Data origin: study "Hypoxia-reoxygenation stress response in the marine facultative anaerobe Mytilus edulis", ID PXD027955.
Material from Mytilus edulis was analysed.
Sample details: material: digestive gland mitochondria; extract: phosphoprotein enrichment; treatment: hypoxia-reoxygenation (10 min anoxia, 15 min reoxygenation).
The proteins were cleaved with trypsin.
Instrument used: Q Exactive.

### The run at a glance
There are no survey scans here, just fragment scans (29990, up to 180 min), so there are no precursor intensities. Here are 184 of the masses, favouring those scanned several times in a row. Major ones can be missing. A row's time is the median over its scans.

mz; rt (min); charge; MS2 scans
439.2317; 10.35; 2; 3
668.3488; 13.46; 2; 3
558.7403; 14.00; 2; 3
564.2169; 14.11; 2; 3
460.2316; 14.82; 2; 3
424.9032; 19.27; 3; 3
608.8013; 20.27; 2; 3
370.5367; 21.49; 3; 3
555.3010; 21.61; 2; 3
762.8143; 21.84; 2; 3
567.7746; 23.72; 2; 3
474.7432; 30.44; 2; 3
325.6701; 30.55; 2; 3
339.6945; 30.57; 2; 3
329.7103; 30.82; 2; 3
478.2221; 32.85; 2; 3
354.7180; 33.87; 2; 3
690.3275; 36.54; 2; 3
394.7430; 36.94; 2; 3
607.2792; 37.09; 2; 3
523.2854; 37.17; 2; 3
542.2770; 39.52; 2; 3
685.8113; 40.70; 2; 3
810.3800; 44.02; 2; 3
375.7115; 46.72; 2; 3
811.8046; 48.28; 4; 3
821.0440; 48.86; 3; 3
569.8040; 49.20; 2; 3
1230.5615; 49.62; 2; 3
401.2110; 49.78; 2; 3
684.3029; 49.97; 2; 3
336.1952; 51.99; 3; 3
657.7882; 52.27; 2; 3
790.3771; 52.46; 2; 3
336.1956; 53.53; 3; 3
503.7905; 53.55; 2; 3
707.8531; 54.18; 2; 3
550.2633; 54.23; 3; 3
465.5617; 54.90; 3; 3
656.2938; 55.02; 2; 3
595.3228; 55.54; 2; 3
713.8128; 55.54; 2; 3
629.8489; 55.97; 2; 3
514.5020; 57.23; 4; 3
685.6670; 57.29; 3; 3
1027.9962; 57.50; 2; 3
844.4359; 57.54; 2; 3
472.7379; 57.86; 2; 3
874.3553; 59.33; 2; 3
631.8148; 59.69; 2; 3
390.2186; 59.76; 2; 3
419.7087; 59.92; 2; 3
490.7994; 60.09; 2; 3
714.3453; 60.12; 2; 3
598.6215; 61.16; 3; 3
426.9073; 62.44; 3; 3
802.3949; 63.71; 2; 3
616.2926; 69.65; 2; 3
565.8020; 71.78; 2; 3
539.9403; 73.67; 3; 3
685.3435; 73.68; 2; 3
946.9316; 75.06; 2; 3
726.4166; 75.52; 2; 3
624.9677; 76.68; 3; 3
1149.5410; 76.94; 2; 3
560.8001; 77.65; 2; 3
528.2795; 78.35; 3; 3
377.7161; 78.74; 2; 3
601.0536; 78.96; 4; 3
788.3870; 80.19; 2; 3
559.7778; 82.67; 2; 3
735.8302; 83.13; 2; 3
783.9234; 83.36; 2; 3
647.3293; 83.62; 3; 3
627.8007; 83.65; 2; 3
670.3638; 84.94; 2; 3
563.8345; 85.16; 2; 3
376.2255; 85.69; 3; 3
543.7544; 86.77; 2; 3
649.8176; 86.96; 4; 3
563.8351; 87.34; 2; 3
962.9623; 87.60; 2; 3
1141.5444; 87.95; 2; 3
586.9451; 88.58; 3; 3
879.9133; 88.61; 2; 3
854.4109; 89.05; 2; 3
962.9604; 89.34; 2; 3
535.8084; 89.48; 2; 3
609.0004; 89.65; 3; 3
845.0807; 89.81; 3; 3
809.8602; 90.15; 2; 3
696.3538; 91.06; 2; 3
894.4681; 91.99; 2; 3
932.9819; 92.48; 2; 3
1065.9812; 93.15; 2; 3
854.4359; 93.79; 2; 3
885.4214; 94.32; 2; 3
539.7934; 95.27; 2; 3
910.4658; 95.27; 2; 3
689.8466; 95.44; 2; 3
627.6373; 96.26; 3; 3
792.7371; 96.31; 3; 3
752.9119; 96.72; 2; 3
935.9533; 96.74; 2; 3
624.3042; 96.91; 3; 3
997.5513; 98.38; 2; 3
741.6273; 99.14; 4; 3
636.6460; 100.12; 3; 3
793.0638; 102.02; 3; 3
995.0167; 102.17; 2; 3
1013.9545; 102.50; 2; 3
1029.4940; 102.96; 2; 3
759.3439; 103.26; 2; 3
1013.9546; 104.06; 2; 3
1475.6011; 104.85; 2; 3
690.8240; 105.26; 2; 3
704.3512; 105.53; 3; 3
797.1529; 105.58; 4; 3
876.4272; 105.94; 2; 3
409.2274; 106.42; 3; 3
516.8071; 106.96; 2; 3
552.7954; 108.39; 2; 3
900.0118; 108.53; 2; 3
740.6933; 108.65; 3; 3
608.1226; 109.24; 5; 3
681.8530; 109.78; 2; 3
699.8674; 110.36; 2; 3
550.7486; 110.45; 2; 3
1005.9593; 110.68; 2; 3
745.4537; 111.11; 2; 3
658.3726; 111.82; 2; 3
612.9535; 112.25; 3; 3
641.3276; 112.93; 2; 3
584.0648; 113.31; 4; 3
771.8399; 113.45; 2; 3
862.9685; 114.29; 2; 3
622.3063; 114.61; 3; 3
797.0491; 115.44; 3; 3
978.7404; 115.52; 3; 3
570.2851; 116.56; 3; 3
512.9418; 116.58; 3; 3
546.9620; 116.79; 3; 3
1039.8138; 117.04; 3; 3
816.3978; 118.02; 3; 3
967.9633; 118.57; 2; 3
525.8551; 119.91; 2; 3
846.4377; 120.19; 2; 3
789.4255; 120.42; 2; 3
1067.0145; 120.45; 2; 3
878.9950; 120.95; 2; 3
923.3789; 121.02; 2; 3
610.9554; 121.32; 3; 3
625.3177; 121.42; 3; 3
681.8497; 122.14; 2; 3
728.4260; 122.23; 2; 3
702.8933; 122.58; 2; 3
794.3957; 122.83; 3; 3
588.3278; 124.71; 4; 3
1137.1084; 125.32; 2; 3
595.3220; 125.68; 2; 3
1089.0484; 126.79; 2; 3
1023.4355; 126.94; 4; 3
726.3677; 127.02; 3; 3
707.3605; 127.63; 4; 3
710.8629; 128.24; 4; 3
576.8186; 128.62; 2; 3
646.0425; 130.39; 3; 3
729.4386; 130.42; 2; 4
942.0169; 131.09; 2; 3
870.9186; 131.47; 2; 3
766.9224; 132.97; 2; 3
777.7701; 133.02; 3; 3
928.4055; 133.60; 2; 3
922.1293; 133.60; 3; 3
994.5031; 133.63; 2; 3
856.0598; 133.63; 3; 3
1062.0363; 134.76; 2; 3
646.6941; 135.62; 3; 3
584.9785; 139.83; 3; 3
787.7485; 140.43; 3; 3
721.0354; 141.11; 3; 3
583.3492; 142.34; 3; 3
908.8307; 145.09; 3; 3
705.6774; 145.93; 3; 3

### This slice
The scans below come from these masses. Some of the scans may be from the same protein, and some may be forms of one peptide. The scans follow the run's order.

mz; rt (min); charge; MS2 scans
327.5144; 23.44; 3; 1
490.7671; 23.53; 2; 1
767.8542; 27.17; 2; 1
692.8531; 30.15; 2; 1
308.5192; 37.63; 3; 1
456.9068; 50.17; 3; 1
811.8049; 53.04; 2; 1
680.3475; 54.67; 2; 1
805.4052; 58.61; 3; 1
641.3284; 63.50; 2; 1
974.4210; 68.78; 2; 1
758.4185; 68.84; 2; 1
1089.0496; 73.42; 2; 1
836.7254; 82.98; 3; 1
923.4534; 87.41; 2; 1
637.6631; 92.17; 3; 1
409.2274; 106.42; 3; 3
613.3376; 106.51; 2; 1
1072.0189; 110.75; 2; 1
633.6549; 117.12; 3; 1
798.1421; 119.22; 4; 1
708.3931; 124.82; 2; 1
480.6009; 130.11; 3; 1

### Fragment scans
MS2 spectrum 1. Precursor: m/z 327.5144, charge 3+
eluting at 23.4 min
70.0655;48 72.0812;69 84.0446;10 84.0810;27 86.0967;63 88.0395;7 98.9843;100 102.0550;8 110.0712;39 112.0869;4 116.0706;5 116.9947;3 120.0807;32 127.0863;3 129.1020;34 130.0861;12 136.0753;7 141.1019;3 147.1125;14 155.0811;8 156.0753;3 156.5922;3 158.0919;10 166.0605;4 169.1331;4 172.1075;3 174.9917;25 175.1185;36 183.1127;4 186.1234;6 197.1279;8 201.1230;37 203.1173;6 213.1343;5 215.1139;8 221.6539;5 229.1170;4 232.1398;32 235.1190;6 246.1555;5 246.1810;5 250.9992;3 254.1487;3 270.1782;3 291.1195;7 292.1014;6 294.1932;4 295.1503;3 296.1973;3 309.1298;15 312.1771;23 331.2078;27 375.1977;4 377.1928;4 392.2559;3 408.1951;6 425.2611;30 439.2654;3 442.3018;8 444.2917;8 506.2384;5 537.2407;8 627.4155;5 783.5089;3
What each peak is: 72.0812 immonium V | 86.0967 immonium L/I | 110.0712 immonium H | 175.1185 y(1) | 232.1398 y(2) | 331.2078 y(3) | 309.1298 b(3) | 158.0919 y(1)-NH3 | 84.0446 immonium E-H2O | 215.1139 y(2)-NH3 | 444.2917 y(4) | 102.0550 immonium E | 537.2407 b(5) | 291.1195 b(3)-H2O | 408.1951 b(4) | 292.1014 b(3)-NH3 | 375.1977 b(7)++ | 112.0869 immonium R-NH3 | 270.1782 internal-LVG
Plausible peptides: {"GNHVELVGR": "99%"}

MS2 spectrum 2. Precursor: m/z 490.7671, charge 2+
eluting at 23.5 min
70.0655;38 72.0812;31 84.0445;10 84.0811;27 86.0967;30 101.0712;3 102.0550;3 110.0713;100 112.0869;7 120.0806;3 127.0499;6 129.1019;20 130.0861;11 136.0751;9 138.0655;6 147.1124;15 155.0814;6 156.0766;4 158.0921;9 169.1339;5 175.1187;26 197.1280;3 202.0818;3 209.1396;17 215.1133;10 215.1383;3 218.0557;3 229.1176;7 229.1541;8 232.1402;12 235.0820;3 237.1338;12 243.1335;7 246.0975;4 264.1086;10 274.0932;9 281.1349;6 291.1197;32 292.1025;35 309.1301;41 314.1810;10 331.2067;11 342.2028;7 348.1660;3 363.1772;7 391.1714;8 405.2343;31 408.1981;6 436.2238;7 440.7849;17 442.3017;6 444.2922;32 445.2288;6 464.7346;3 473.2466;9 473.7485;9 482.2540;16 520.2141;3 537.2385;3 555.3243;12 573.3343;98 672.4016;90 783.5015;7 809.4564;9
Same neutral mass as scan 1, in a different charge state and at about the same time. Shared peaks include that scan's b(3), b(4), b(5), y(1), y(2), y(3) and y(4).
What each peak is: 110.0713 immonium H | 573.3343 y(5) | 672.4016 y(6) | 309.1301 b(3) | 292.1025 b(3)-NH3 | 444.2922 y(4) | 291.1197 b(3)-H2O | 405.2343 y(7)++ | 72.0812 immonium V | 86.0967 immonium L/I | 175.1187 y(1) | 209.1396 internal-HV-CO | 482.2540 precursor-NH3++ | 232.1402 y(2) | 555.3243 y(5)-H2O | 237.1338 internal-HV | 331.2067 y(3) | 314.1810 y(3)-NH3 | 84.0445 immonium E-H2O | 215.1133 y(2)-NH3 | 809.4564 y(7) | 158.0921 y(1)-NH3 | 391.1714 b(4)-NH3 | 229.1176 internal-VE | 342.2028 internal-VEL | 112.0869 immonium R-NH3 | 243.1335 internal-EL | 281.1349 a(3) | 408.1981 b(4) | 102.0550 immonium E | 520.2141 b(5)-NH3 | 215.1383 internal-EL-CO | 537.2385 b(5)
Plausible peptides: {"GNHVELVGR": "99%"}

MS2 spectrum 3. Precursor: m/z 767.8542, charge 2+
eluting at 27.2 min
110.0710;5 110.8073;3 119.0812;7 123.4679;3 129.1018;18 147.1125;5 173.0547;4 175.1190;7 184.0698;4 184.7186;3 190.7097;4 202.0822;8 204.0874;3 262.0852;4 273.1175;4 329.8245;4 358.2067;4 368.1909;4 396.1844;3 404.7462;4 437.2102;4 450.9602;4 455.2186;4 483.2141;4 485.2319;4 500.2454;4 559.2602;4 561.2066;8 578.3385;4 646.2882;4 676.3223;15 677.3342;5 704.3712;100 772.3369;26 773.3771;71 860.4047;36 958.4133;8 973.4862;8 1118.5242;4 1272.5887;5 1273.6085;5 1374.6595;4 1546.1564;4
What each peak is: 773.3771 y(9) | 860.4047 y(10) | 129.1018 y(1)-H2O | 676.3223 y(8) | 202.0822 internal-GGS | 561.2066 b(6) | 973.4862 y(11) | 147.1125 y(1) | 262.0852 b(2) | 184.0698 internal-GGS-H2O | 396.1844 internal-PPGGS
Plausible peptides: {"TC[+57.0215]GGGQISPPGGSSSGK at M+1": "90%"}

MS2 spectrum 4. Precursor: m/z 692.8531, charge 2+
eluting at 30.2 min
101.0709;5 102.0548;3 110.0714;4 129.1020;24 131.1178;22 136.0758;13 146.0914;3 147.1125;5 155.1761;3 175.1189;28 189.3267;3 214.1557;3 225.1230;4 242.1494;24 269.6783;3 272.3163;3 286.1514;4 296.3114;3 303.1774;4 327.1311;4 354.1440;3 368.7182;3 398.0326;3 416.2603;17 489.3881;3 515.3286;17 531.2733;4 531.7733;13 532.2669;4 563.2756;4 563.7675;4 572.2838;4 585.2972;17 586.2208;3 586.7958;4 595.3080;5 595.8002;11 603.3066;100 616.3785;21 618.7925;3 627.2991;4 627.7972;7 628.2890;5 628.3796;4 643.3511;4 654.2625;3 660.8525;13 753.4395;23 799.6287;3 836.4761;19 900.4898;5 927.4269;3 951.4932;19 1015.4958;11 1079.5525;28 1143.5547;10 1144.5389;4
What each peak is: 175.1189 y(1) | 1079.5525 y(9)-CH4SO | 242.1494 b(2) | 753.4395 y(6) | 616.3785 y(5) | 836.4761 y(7)-CH4SO | 515.3286 y(4) | 416.2603 y(3) | 660.8525 precursor-CH4SO++ | 1015.4958 y(8) | 1143.5547 y(9) | 627.7972 y(10)-NH3++ | 101.0709 immonium Q | 563.2756 y(9)-H2O++ | 110.0714 immonium H | 225.1230 b(2)-NH3 | 572.2838 y(9)++ | 303.1774 y(2) | 627.2991 y(10)-H2O++ | 563.7675 y(9)-NH3++ | 286.1514 y(2)-NH3 | 214.1557 a(2)
Plausible peptides: {"LQQDM[+15.9949]HTVLQR": "99%"}

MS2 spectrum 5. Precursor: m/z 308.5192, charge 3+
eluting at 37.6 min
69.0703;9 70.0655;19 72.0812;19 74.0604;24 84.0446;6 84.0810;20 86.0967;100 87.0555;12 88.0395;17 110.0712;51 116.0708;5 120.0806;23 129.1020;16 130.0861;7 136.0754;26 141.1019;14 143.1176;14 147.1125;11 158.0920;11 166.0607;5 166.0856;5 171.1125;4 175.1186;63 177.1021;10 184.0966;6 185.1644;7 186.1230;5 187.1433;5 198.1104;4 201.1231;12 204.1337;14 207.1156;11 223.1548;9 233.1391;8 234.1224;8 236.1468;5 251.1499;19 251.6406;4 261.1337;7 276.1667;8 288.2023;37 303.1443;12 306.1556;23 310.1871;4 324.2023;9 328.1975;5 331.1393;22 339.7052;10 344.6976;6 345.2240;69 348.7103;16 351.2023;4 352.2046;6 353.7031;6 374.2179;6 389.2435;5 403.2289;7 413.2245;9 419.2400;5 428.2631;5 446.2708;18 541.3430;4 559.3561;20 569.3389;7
What each peak is: 86.0967 immonium L/I | 345.2240 y(3) | 175.1186 y(1) | 110.0712 immonium H | 288.2023 y(2) | 74.0604 immonium T | 559.3561 y(5) | 251.1499 internal-IH | 446.2708 y(4) | 348.7103 y(6)++ | 143.1176 internal-GI-CO | 87.0555 a(1) | 158.0920 y(1)-NH3 | 339.7052 y(6)-H2O++ | 223.1548 internal-IH-CO | 328.1975 y(3)-NH3 | 428.2631 y(4)-H2O | 171.1125 internal-GI | 541.3430 y(5)-H2O
Plausible peptides: {"NIHLTGIR": "99%"}

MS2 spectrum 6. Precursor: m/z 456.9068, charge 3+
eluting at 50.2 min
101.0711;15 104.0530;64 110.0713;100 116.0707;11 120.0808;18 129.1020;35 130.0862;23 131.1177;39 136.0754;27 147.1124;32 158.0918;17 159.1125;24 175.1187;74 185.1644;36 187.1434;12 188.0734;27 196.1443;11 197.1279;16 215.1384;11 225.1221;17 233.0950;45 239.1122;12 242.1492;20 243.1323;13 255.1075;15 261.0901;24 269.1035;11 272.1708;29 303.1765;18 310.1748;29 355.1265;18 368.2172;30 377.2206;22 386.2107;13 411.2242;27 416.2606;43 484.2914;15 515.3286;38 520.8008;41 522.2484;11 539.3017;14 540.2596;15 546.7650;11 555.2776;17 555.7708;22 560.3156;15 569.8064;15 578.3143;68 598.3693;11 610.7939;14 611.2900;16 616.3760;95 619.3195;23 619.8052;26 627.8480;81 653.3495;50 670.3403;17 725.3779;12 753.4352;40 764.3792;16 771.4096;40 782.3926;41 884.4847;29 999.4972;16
Compared with scan 4, the neutral mass is about 15.99 Da lighter. The peaks in common include scan 4's b(2), y(1), y(2), y(3), y(4), y(5) and y(6). Moved by the same mass: scan 4's y(8) to 999.4972.
What each peak is: 110.0713 immonium H | 616.3760 y(5) | 175.1187 y(1) | 104.0530 immonium M | 416.2606 y(3) | 753.4352 y(6) | 515.3286 y(4) | 368.2172 y(6)-H2O++ | 619.8052 y(10)-NH3++ | 377.2206 y(6)++ | 555.7708 y(9)-NH3++ | 242.1492 b(2) | 303.1765 y(2) | 555.2776 y(9)-H2O++ | 158.0918 y(1)-NH3 | 225.1221 b(2)-NH3 | 999.4972 y(8) | 101.0711 immonium Q | 239.1122 internal-HT | 269.1035 internal-MH | 598.3693 y(5)-H2O
Plausible peptides: {"LQQDMHTVLQR": "99%"}

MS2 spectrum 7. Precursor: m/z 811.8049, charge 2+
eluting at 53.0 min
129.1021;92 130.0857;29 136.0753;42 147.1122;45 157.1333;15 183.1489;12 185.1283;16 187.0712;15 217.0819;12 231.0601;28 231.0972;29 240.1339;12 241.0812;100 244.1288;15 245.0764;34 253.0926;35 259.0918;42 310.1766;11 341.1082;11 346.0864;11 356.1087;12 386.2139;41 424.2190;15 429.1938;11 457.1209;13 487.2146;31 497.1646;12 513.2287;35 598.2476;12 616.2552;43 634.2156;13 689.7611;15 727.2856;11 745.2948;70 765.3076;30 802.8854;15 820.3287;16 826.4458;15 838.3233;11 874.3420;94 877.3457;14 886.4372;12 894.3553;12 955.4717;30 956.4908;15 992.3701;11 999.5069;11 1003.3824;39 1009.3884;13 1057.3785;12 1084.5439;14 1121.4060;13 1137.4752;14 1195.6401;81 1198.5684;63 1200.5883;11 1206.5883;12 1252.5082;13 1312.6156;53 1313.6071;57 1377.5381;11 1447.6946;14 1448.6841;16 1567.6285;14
What each peak is: none
Plausible peptides: unknown

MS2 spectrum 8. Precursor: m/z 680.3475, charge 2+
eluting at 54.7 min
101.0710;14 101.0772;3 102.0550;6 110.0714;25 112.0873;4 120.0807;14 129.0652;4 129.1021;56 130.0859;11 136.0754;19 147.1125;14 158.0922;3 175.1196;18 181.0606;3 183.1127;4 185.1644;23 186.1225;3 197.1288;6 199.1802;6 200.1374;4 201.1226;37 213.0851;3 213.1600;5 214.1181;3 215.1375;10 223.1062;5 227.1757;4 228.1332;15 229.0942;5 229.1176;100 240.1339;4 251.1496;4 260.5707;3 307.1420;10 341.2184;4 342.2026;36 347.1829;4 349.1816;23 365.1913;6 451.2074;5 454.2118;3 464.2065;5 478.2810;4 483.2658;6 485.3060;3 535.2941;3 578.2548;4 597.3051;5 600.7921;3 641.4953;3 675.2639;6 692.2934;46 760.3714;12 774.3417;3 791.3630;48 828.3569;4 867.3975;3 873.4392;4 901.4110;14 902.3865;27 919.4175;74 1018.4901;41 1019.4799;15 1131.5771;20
What each peak is: 229.1176 b(2) | 919.4175 y(8) | 791.3630 y(7) | 692.2934 y(6) | 1018.4901 y(9) | 201.1226 a(2) | 342.2026 b(3) | 902.3865 y(8)-NH3 | 185.1644 internal-LV-CO | 349.1816 y(3) | 1131.5771 y(10) | 175.1196 y(1) | 228.1332 internal-VQ | 101.0710 immonium Q | 901.4110 y(8)-H2O | 102.0550 immonium E | 675.2639 y(6)-NH3 | 213.1600 internal-LV | 451.2074 y(8)-H2O++ | 464.2065 y(4) | 229.0942 internal-NN | 578.2548 y(5) | 200.1374 internal-VQ-CO | 341.2184 internal-LVQ | 112.0873 immonium R-NH3 | 158.0922 y(1)-NH3 | 774.3417 y(7)-NH3 | 214.1181 internal-VN | 186.1225 internal-VN-CO
Plausible peptides: {"VELVQVNNDSSR": "99%"}

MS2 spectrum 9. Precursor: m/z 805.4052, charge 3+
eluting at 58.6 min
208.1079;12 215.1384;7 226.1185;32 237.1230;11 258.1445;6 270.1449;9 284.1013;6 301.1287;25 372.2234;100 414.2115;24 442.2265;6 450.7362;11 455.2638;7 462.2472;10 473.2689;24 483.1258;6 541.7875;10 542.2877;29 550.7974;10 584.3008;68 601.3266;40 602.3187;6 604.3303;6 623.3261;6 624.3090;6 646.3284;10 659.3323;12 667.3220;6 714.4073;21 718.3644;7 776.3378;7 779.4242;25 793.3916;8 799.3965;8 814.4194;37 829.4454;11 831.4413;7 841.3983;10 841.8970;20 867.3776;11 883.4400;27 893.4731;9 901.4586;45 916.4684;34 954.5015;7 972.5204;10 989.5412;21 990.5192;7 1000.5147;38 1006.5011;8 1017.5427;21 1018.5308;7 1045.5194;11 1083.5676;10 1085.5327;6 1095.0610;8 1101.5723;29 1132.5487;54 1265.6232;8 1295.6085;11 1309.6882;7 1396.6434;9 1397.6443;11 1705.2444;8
What each peak is: 372.2234 y(3) | 584.3008 y(6)-NH3 | 1132.5487 y(11) | 901.4586 b(9)-NH3 | 601.3266 y(6) | 1000.5147 b(10)-NH3 | 814.4194 b(8)-NH3 | 916.4684 y(9) | 226.1185 b(2) | 1101.5723 b(11)-NH3 | 473.2689 y(4) | 989.5412 a(10) | 1017.5427 b(10) | 714.4073 y(7) | 841.8970 b(16)-NH3++ | 208.1079 b(2)-H2O | 1295.6085 y(12) | 1045.5194 y(10) | 450.7362 b(9)-H2O++ | 829.4454 y(8) | 1397.6443 y(13) M+1 | 462.2472 b(4)-NH3 | 841.3983 b(16)-H2O++ | 646.3284 b(6)-NH3 | 550.7974 b(11)-H2O++ | 1396.6434 y(13) | 270.1449 internal-ATP | 799.3965 precursor-NH3+++ | 455.2638 y(4)-H2O | 831.4413 b(8) | 1085.5327 y(21)-H2O++ | 258.1445 y(2)-NH3
Plausible peptides: {"QPPRPSPASVTYSESDIGATPQK at M+1": "99%"}

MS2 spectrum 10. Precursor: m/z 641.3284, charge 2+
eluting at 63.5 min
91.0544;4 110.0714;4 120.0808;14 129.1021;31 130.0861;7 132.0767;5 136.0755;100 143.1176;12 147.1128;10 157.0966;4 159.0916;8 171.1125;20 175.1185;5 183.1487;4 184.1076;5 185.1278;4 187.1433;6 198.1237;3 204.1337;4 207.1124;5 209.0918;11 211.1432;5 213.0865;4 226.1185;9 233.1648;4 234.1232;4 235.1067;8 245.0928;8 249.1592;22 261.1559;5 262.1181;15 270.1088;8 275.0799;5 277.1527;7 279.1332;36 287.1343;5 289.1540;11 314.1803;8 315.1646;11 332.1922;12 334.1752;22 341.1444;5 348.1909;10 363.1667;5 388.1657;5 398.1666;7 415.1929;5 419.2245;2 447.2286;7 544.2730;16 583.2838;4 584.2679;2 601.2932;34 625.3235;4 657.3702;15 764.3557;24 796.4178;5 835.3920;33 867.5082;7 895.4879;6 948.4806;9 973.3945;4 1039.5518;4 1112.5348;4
What each peak is: 136.0755 immonium Y | 601.2932 y(6) | 835.3920 y(8) | 129.1021 y(1)-H2O | 764.3557 y(7) | 334.1752 b(3) | 249.1592 internal-YI-CO | 171.1125 b(2) | 544.2730 y(5) | 143.1176 a(2) | 332.1922 y(3) | 315.1646 y(3)-NH3 | 348.1909 internal-AYI | 147.1128 y(1) | 948.4806 y(9) | 270.1088 internal-GPD | 314.1803 y(3)-H2O | 235.1067 internal-AY | 398.1666 internal-GPDQ | 277.1527 internal-YI | 130.0861 y(1)-NH3 | 207.1124 internal-AY-CO | 341.1444 internal-PDQ | 204.1337 y(2) | 213.0865 internal-PD | 583.2838 y(6)-H2O | 185.1278 internal-IA | 584.2679 y(6)-NH3
Plausible peptides: {"VAYIAYGPDQGK": "99%"}
Likely co-fragmented peptide: NKGDPIPIWNK (2+, m/z 641.35): 261.1559 y(2) | 415.1929 b(4) | 657.3702 y(5) | 867.5082 y(7) | 1039.5518 y(9)

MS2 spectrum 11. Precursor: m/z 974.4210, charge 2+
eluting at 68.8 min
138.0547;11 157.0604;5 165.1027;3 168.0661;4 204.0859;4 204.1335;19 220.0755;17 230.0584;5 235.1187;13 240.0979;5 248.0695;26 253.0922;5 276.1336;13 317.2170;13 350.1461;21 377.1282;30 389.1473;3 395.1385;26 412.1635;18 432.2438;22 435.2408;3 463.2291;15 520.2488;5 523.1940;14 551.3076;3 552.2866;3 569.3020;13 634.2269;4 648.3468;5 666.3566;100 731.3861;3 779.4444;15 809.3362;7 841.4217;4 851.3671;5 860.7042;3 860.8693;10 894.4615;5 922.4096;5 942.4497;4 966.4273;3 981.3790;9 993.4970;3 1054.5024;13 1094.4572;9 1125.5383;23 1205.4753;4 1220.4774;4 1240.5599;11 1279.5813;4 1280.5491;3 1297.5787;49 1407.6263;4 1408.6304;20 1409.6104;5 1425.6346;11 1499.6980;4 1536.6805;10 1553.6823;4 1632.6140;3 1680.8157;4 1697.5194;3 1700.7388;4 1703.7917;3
What each peak is: 666.3566 y(6) | 1297.5787 y(12) | 377.1282 b(3)-H2O | 395.1385 b(3) | 248.0695 b(2) | 1125.5383 y(10) | 432.2438 y(4) | 350.1461 internal-PHD | 204.1335 y(2) | 220.0755 a(2) | 779.4444 y(7) | 463.2291 internal-DLPH | 523.1940 b(4) | 276.1336 internal-FQ | 317.2170 y(3) | 235.1187 internal-PH | 569.3020 y(5) | 1054.5024 y(9) | 1240.5599 y(11) | 1425.6346 y(13) | 1536.6805 y(14)-NH3 | 648.3468 y(6)-H2O | 894.4615 y(8) | 253.0922 internal-HD | 520.2488 internal-PHDIG | 230.0584 b(2)-H2O | 1553.6823 y(14) | 634.2269 b(5)-NH3 | 1279.5813 y(12)-H2O | 1407.6263 y(13)-H2O | 1280.5491 y(12)-NH3 | 389.1473 internal-C[+57.0215]DL
Plausible peptides: {"C[+57.0215]SFQQGDAC[+57.0215]DLPHDIGK": "99%"}

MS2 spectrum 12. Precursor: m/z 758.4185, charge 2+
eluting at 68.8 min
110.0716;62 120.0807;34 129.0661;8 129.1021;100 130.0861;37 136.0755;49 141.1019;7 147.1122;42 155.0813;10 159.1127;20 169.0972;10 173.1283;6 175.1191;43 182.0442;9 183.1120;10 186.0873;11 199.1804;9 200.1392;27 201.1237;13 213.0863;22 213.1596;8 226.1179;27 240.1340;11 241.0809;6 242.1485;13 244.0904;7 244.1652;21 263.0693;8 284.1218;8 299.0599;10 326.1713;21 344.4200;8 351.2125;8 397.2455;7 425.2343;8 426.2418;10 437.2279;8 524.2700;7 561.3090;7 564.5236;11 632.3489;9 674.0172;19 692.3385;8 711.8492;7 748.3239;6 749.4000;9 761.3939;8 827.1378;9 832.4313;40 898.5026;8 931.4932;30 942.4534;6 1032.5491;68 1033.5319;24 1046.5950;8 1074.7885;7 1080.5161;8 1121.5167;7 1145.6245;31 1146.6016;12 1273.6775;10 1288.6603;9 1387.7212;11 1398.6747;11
What each peak is: 1032.5491 y(9) | 175.1191 y(1) | 832.4313 y(7) | 1145.6245 y(10) | 931.4932 y(8) | 226.1179 b(2)-NH3 | 1387.7212 y(12) | 1273.6775 y(11) | 632.3489 y(5) | 749.4000 precursor-H2O++ | 761.3939 y(6) | 561.3090 y(4)
Plausible peptides: {"KNQLTVAEATVWR": "99%"}

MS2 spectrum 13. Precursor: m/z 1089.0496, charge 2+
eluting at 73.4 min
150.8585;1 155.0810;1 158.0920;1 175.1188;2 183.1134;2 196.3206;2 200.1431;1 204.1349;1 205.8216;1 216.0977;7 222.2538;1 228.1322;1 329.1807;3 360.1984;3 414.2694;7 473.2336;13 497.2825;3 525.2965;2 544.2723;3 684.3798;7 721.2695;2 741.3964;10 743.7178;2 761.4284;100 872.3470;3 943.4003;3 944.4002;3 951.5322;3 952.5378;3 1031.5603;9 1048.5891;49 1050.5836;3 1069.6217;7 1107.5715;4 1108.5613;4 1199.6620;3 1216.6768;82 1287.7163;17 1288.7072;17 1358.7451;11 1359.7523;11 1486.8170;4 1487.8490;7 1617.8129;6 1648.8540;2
What each peak is: none
Plausible peptides: unknown

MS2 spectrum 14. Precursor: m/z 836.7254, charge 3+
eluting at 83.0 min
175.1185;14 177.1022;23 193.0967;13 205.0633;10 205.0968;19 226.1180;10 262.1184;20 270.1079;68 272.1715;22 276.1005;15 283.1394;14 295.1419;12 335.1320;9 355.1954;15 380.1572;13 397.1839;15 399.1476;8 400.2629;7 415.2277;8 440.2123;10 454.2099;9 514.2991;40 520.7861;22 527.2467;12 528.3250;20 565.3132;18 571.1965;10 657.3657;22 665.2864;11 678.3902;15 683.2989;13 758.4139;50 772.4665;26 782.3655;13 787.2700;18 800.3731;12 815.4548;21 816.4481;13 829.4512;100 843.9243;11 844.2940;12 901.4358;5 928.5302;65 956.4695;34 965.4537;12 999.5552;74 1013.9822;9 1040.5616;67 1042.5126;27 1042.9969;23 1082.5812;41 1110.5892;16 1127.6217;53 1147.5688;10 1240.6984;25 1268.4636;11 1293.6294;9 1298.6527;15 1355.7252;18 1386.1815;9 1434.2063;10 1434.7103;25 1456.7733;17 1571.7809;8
What each peak is: 829.4512 y(7) | 999.5552 y(9) | 270.1079 internal-GPD | 1127.6217 y(10) | 758.4139 y(6) | 1240.6984 y(11) | 177.1022 a(2) | 272.1715 y(2) | 657.3657 y(5) | 262.1184 b(3) | 528.3250 y(4) | 205.0968 b(2) | 1355.7252 y(12) | 1456.7733 y(13) | 1110.5892 y(10)-NH3 | 175.1185 y(1) | 965.4537 y(17)++ | 1268.4636 b(12) | 571.1965 internal-PDEND | 1013.9822 y(18)++ | 399.1476 internal-GPDE | 415.2277 y(7)++ | 400.2629 y(3)
Plausible peptides: {"GFGYGPDENDTDIQAVATEQKPR": "99%"}

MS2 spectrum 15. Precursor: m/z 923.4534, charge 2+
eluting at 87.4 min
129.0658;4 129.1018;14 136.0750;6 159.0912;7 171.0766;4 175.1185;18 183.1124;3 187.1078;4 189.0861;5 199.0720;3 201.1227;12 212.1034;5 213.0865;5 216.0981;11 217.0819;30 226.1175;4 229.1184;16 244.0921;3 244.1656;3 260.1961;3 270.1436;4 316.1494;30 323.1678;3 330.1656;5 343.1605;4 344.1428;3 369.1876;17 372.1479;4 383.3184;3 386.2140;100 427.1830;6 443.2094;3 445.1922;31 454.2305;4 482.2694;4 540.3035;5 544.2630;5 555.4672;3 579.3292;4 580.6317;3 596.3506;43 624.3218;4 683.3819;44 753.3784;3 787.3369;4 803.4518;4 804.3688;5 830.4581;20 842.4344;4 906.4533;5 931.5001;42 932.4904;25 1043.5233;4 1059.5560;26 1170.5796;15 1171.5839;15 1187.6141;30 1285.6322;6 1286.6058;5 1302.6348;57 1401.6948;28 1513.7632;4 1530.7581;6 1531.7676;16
What each peak is: 386.2140 y(3) | 1302.6348 y(11) | 683.3819 y(6) | 596.3506 y(5) | 931.5001 y(8) | 445.1922 b(4) | 217.0819 b(2) | 1187.6141 y(10) | 316.1494 b(3) | 1059.5560 y(9) | 830.4581 y(7) | 175.1185 y(1) | 369.1876 y(3)-NH3 | 229.1184 internal-VE | 1171.5839 y(10)-NH3 M+1 | 1170.5796 y(10)-NH3 | 201.1227 internal-VE-CO | 216.0981 internal-DQ-CO | 427.1830 b(4)-H2O | 1530.7581 y(13) | 544.2630 b(5) | 212.1034 internal-PN | 189.0861 a(2) | 482.2694 y(4)-NH3 | 343.1605 internal-VDQ | 372.1479 internal-DQQ | 579.3292 y(5)-NH3 | 344.1428 internal-DVE | 244.0921 internal-DQ | 199.0720 b(2)-H2O | 443.2094 internal-DVEV
Plausible peptides: {"TDVEVDQQTFSPIPNR": "99%"}

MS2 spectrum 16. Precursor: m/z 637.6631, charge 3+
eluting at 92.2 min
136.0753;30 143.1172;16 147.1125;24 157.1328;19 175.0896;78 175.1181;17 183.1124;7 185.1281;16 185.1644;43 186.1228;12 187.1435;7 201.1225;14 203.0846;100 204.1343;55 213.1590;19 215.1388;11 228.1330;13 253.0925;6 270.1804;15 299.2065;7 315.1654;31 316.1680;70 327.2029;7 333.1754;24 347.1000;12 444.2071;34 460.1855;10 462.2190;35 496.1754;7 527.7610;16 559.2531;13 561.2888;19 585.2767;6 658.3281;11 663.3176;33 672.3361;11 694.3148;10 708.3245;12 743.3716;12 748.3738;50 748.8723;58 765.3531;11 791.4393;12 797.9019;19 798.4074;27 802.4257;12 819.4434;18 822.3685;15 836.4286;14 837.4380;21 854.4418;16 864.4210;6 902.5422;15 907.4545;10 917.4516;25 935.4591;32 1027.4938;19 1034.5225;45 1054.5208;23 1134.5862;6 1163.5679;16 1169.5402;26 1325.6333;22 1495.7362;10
What each peak is: none
Plausible peptides: no confident match

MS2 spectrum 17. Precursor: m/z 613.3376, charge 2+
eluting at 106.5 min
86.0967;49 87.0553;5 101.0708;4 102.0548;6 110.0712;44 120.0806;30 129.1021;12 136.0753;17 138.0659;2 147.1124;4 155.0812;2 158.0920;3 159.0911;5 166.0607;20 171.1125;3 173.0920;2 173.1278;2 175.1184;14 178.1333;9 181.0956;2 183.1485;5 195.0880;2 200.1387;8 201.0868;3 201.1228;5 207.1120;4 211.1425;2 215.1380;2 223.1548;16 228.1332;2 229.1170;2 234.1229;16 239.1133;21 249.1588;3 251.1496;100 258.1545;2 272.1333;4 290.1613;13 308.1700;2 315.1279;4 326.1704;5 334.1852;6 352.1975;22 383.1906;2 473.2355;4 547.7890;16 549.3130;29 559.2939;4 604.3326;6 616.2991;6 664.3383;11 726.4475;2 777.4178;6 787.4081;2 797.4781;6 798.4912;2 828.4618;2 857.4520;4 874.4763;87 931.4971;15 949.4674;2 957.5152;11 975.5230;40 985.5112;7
What each peak is: 251.1496 b(2) | 874.4763 y(7) | 86.0967 immonium L/I | 110.0712 immonium H | 975.5230 y(8) | 120.0806 immonium F | 549.3130 y(4) | 352.1975 b(3) | 239.1133 internal-HT | 547.7890 y(9)-H2O++ | 223.1548 a(2) | 175.1184 y(1) | 957.5152 y(8)-H2O | 664.3383 y(5) | 200.1387 internal-LN-CO | 604.3326 precursor-H2O++ | 334.1852 b(3)-H2O | 777.4178 y(6) | 183.1485 internal-PL-CO | 87.0553 immonium N | 326.1704 internal-PLD | 201.1228 internal-LD-CO | 473.2355 internal-PLDF | 272.1333 y(2)-NH3 | 857.4520 y(7)-NH3 | 158.0920 y(1)-NH3 | 228.1332 internal-LN | 211.1425 internal-PL | 229.1170 internal-LD
Plausible peptides: {"LHTPLDFLNR": "99%"}

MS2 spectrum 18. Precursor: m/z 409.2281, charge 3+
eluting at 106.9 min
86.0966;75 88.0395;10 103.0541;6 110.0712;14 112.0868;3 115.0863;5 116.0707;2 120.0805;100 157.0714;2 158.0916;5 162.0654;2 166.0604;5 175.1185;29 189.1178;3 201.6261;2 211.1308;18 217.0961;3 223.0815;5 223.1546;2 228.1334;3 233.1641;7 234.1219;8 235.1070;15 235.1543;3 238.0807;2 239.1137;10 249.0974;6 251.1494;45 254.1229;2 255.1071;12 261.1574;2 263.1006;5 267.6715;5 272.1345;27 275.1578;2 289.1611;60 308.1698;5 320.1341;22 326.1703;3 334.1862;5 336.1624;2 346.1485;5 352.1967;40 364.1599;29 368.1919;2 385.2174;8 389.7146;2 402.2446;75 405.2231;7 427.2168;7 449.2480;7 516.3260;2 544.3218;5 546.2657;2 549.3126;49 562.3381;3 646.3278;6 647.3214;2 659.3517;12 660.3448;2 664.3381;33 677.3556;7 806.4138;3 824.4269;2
Same neutral mass as scan 17, at another charge and at about the same time. The peaks in common include that scan's b(2), b(3), y(1), y(4) and y(5).
What each peak is: 120.0805 immonium F | 402.2446 y(3) | 86.0966 immonium L/I | 289.1611 y(2) | 549.3126 y(4) | 251.1494 b(2) | 352.1967 b(3) | 664.3381 y(5) | 175.1185 y(1) | 272.1345 y(2)-NH3 | 235.1070 internal-DF-CO | 110.0712 immonium H | 659.3517 b(6)-H2O | 88.0395 immonium D | 239.1137 internal-HT | 385.2174 y(3)-NH3 | 427.2168 internal-TPLD | 233.1641 internal-FL-CO | 677.3556 b(6) | 449.2480 b(4) | 646.3278 y(5)-H2O | 334.1862 b(3)-H2O | 263.1006 internal-DF | 544.3218 b(5)-H2O | 158.0916 y(1)-NH3 | 326.1703 internal-PLD | 806.4138 b(7)-H2O | 228.1334 internal-LN | 112.0868 immonium R-NH3 | 562.3381 b(5) | 223.1546 a(2) | 261.1574 internal-FL | 201.6261 y(3)++ | 824.4269 b(7) | 275.1578 y(4)++
Plausible peptides: {"LHTPLDFLNR": "99%"}

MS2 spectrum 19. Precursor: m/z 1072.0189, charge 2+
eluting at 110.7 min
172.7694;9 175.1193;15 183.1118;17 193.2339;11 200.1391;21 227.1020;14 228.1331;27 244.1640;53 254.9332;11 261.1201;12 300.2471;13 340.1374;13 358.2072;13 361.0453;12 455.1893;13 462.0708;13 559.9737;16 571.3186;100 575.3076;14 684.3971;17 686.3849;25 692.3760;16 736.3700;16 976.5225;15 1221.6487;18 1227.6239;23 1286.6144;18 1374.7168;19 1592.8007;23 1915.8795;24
What each peak is: none
Plausible peptides: unassigned

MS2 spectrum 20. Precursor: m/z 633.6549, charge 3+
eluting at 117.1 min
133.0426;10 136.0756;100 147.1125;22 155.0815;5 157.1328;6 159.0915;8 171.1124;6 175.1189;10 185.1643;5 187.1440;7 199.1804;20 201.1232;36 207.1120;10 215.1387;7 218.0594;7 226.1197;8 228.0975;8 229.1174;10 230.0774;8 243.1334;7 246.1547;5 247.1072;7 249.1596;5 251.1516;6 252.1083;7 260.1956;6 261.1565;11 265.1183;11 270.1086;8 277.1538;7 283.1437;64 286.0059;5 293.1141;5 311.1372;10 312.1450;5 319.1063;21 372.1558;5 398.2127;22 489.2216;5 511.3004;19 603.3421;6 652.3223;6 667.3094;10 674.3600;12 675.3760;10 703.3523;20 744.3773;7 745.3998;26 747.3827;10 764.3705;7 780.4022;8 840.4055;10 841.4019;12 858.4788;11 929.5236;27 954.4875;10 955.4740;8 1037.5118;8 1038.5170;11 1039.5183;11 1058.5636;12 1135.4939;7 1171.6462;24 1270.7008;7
What each peak is: 136.0756 immonium Y | 283.1437 a(2) | 929.5236 y(8) | 745.3998 y(6) | 1171.6462 y(10) | 398.2127 y(3) | 147.1125 y(1) | 319.1063 internal-TGC[+57.0215] | 511.3004 y(4) | 674.3600 y(5) | 1058.5636 y(9) | 841.4019 b(7) | 265.1183 internal-YT | 858.4788 y(7) | 261.1565 y(2) | 133.0426 immonium C(cam) | 311.1372 b(2) | 744.3773 y(13)++ | 277.1538 internal-YL | 247.1072 internal-YT-H2O | 215.1387 internal-IE-CO | 252.1083 internal-HN | 218.0594 internal-GC[+57.0215] | 243.1334 internal-IE | 1270.7008 y(11) | 251.1516 internal-LH | 249.1596 internal-YL-CO
Plausible peptides: {"FYTGC[+57.0215]VIEALAYLHNK": "99%"}

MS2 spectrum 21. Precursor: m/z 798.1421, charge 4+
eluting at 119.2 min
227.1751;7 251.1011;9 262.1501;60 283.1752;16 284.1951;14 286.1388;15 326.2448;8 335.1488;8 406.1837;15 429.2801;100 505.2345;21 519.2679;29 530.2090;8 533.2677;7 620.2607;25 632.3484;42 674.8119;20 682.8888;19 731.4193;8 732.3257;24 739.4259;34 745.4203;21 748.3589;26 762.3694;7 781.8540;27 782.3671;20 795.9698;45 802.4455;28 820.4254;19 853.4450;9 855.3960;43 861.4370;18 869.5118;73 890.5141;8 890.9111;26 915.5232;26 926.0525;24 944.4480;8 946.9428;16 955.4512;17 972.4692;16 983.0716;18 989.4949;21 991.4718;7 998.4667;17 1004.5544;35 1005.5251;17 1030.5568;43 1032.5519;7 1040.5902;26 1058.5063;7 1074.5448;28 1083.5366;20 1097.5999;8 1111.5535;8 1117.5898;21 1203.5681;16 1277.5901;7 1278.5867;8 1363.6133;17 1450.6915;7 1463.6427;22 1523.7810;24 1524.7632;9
What each peak is: 262.1501 y(2) | 1030.5568 b(9) | 855.3960 y(14)++ | 632.3484 b(5) | 802.4455 b(7) | 781.8540 y(13)++ | 890.9111 y(15)++ | 915.5232 b(8) | 748.3589 y(6) | 620.2607 y(5) | 732.3257 y(12)++ | 1463.6427 y(12) | 505.2345 y(4) | 745.4203 b(6) | 989.4949 y(8) | 674.8119 y(11)++ | 861.4370 y(7) | 998.4667 y(17)++ | 972.4692 y(8)-NH3 | 286.1388 internal-GID | 284.1951 internal-IGI | 1278.5867 y(10) M+1 | 1277.5901 y(10) | 533.2677 b(4)
Plausible peptides: {"KFQEVIGIDYSQAFVDAC[+57.0215]QQLKDQDSR at M+1": "99%"}

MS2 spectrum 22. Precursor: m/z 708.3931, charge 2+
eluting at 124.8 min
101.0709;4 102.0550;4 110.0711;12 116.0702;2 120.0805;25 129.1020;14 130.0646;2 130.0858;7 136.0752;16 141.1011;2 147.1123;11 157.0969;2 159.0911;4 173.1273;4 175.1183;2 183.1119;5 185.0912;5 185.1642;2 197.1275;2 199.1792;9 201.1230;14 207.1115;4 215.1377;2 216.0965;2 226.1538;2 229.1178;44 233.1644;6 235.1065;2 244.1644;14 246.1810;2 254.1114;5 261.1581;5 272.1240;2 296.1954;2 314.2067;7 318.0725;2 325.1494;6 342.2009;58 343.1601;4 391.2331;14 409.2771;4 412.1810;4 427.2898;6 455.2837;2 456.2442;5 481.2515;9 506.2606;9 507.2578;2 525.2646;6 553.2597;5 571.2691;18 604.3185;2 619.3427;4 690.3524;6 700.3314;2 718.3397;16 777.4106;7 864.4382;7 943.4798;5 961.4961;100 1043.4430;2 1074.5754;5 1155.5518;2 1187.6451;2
What each peak is: 961.4961 y(9) | 342.2009 b(3) | 229.1178 b(2) | 120.0805 immonium F | 571.2691 internal-P[+15.9949]ASALD | 391.2331 y(3) | 201.1230 a(2) | 244.1644 y(2) | 129.1020 y(1)-H2O | 147.1123 y(1) | 481.2515 y(9)++ | 506.2606 y(4) | 777.4106 y(7) | 314.2067 a(3) | 130.0858 y(1)-NH3 | 427.2898 a(4) | 943.4798 y(9)-H2O | 1074.5754 y(10) | 185.0912 internal-P[+15.9949]A | 254.1114 internal-P[+15.9949]AS-H2O | 456.2442 internal-P[+15.9949]ASAL | 343.1601 internal-P[+15.9949]ASA | 619.3427 y(5) | 226.1538 y(2)-H2O | 272.1240 internal-P[+15.9949]AS | 157.0969 internal-P[+15.9949]A-CO | 455.2837 b(4)
Plausible peptides: {"LDLIP[+15.9949]ASALDFPK": "50%"}

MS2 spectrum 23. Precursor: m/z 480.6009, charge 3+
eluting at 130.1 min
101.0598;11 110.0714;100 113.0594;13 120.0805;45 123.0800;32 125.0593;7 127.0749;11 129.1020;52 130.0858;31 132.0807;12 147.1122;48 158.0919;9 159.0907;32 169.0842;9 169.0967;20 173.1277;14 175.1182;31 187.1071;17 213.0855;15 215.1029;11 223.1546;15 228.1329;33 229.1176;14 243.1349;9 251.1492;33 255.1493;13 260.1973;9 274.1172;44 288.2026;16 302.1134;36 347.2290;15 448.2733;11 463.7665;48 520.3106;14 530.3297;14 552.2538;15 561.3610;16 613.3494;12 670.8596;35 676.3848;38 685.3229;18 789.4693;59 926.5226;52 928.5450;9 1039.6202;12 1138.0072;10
What each peak is: 110.0714 immonium H | 789.4693 y(7) | 926.5226 y(8) | 129.1020 y(1)-H2O | 147.1122 y(1) | 463.7665 y(8)++ | 274.1172 internal-DW-CO | 676.3848 y(6) | 302.1134 internal-DW | 670.8596 y(11)++ | 251.1492 internal-LH | 159.0907 immonium W | 130.0858 y(1)-NH3 | 187.1071 a(2) | 561.3610 y(5) | 552.2538 internal-DWLH | 223.1546 internal-LH-CO | 347.2290 y(3) | 520.3106 y(9)++ | 229.1176 internal-ID | 613.3494 y(10)++ | 1039.6202 y(9) | 215.1029 b(2) | 448.2733 y(4) | 260.1973 y(2)
Plausible peptides: {"VDWLHIDLTSLK": "99%"}

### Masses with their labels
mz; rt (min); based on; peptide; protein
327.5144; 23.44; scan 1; GNHVELVGR; Large ribosomal subunit protein mL49 (A0A8S3UYR2)
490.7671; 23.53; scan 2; GNHVELVGR; Large ribosomal subunit protein mL49 (A0A8S3UYR2)
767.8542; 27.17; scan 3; TC[+57.0215]GGGQISPPGGSSSGK at M+1; Uncharacterized protein (A0A8S3SM10)
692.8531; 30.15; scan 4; LQQDM[+15.9949]HTVLQR; Uncharacterized protein (A0A8S3SM10)
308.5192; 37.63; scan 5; NIHLTGIR; Large ribosomal subunit protein eL14 (A0A8S3T0N7)
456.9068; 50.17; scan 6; LQQDMHTVLQR; Uncharacterized protein (A0A8S3SM10)
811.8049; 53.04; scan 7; unassigned; -
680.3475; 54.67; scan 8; VELVQVNNDSSR; cGMP-dependent protein kinase (A0A8S3QXK2)
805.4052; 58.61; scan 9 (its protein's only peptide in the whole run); QPPRPSPASVTYSESDIGATPQK at M+1; SDK (A0A8S3UF27) (rests on one peptide)
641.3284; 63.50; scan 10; VAYIAYGPDQGK; Large ribosomal subunit protein eL14 (A0A8S3T0N7)
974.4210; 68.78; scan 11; C[+57.0215]SFQQGDAC[+57.0215]DLPHDIGK; Potassium channel subfamily K member 9,Potassium channel subfamily K member 10,Potassium channel subfamily K member 16 (A0A8S3RDV3)
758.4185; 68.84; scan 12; KNQLTVAEATVWR; Potassium channel subfamily K member 9,Potassium channel subfamily K member 10,Potassium channel subfamily K member 16 (A0A8S3RDV3)
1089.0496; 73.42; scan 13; unassigned; -
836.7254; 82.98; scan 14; GFGYGPDENDTDIQAVATEQKPR; RRAGC_D (A0A8S3PP47)
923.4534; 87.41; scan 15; TDVEVDQQTFSPIPNR; Uncharacterized protein (A0A8S3SM10)
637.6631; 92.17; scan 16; unassigned; -
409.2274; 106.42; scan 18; LHTPLDFLNR; Potassium channel subfamily K member 9,Potassium channel subfamily K member 10,Potassium channel subfamily K member 16 (A0A8S3RDV3)
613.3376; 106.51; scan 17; LHTPLDFLNR; Potassium channel subfamily K member 9,Potassium channel subfamily K member 10,Potassium channel subfamily K member 16 (A0A8S3RDV3)
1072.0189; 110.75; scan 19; unassigned; -
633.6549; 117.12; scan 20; FYTGC[+57.0215]VIEALAYLHNK; cGMP-dependent protein kinase (A0A8S3QXK2)
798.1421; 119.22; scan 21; KFQEVIGIDYSQAFVDAC[+57.0215]QQLKDQDSR at M+1; Potassium channel subfamily K member 9,Potassium channel subfamily K member 10,Potassium channel subfamily K member 16 (A0A8S3RDV3)
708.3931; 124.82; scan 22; LDLIP[+15.9949]ASALDFPK (uncertain); Potassium channel subfamily K member 9,Potassium channel subfamily K member 10,Potassium channel subfamily K member 16 (A0A8S3RDV3), if the peptide is right
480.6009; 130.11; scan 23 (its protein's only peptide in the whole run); VDWLHIDLTSLK; DHRSX (A0A8S3V9V9) (rests on one peptide)

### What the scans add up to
- Scans 3, 4, 6 and 15: 3 peptides of Uncharacterized protein (MEDL_34431, A0A8S3SM10). These scans cover residues 277-292, 364-380 and 441-451 of its 538 residues.
- Scans 5 and 10: 2 peptides of Large ribosomal subunit protein eL14 (MEDL_40160, A0A8S3T0N7). These scans cover residues 14-25 and 56-63 of its 153 residues.
- Scans 8 and 20: 2 peptides of cGMP-dependent protein kinase (MEDL_14215, A0A8S3QXK2). These scans cover residues 155-166 and 244-259 of its 452 residues.
- Scans 11, 12, 17, 18 and 21: 4 peptides of Potassium channel subfamily K member 9,Potassium channel subfamily K member 10,Potassium channel subfamily K member 16 (MEDL_19329, A0A8S3RDV3). These scans cover residues 118-144, 171-187, 200-209 and 282-294 of its 568 residues. Scan 22 may belong here too.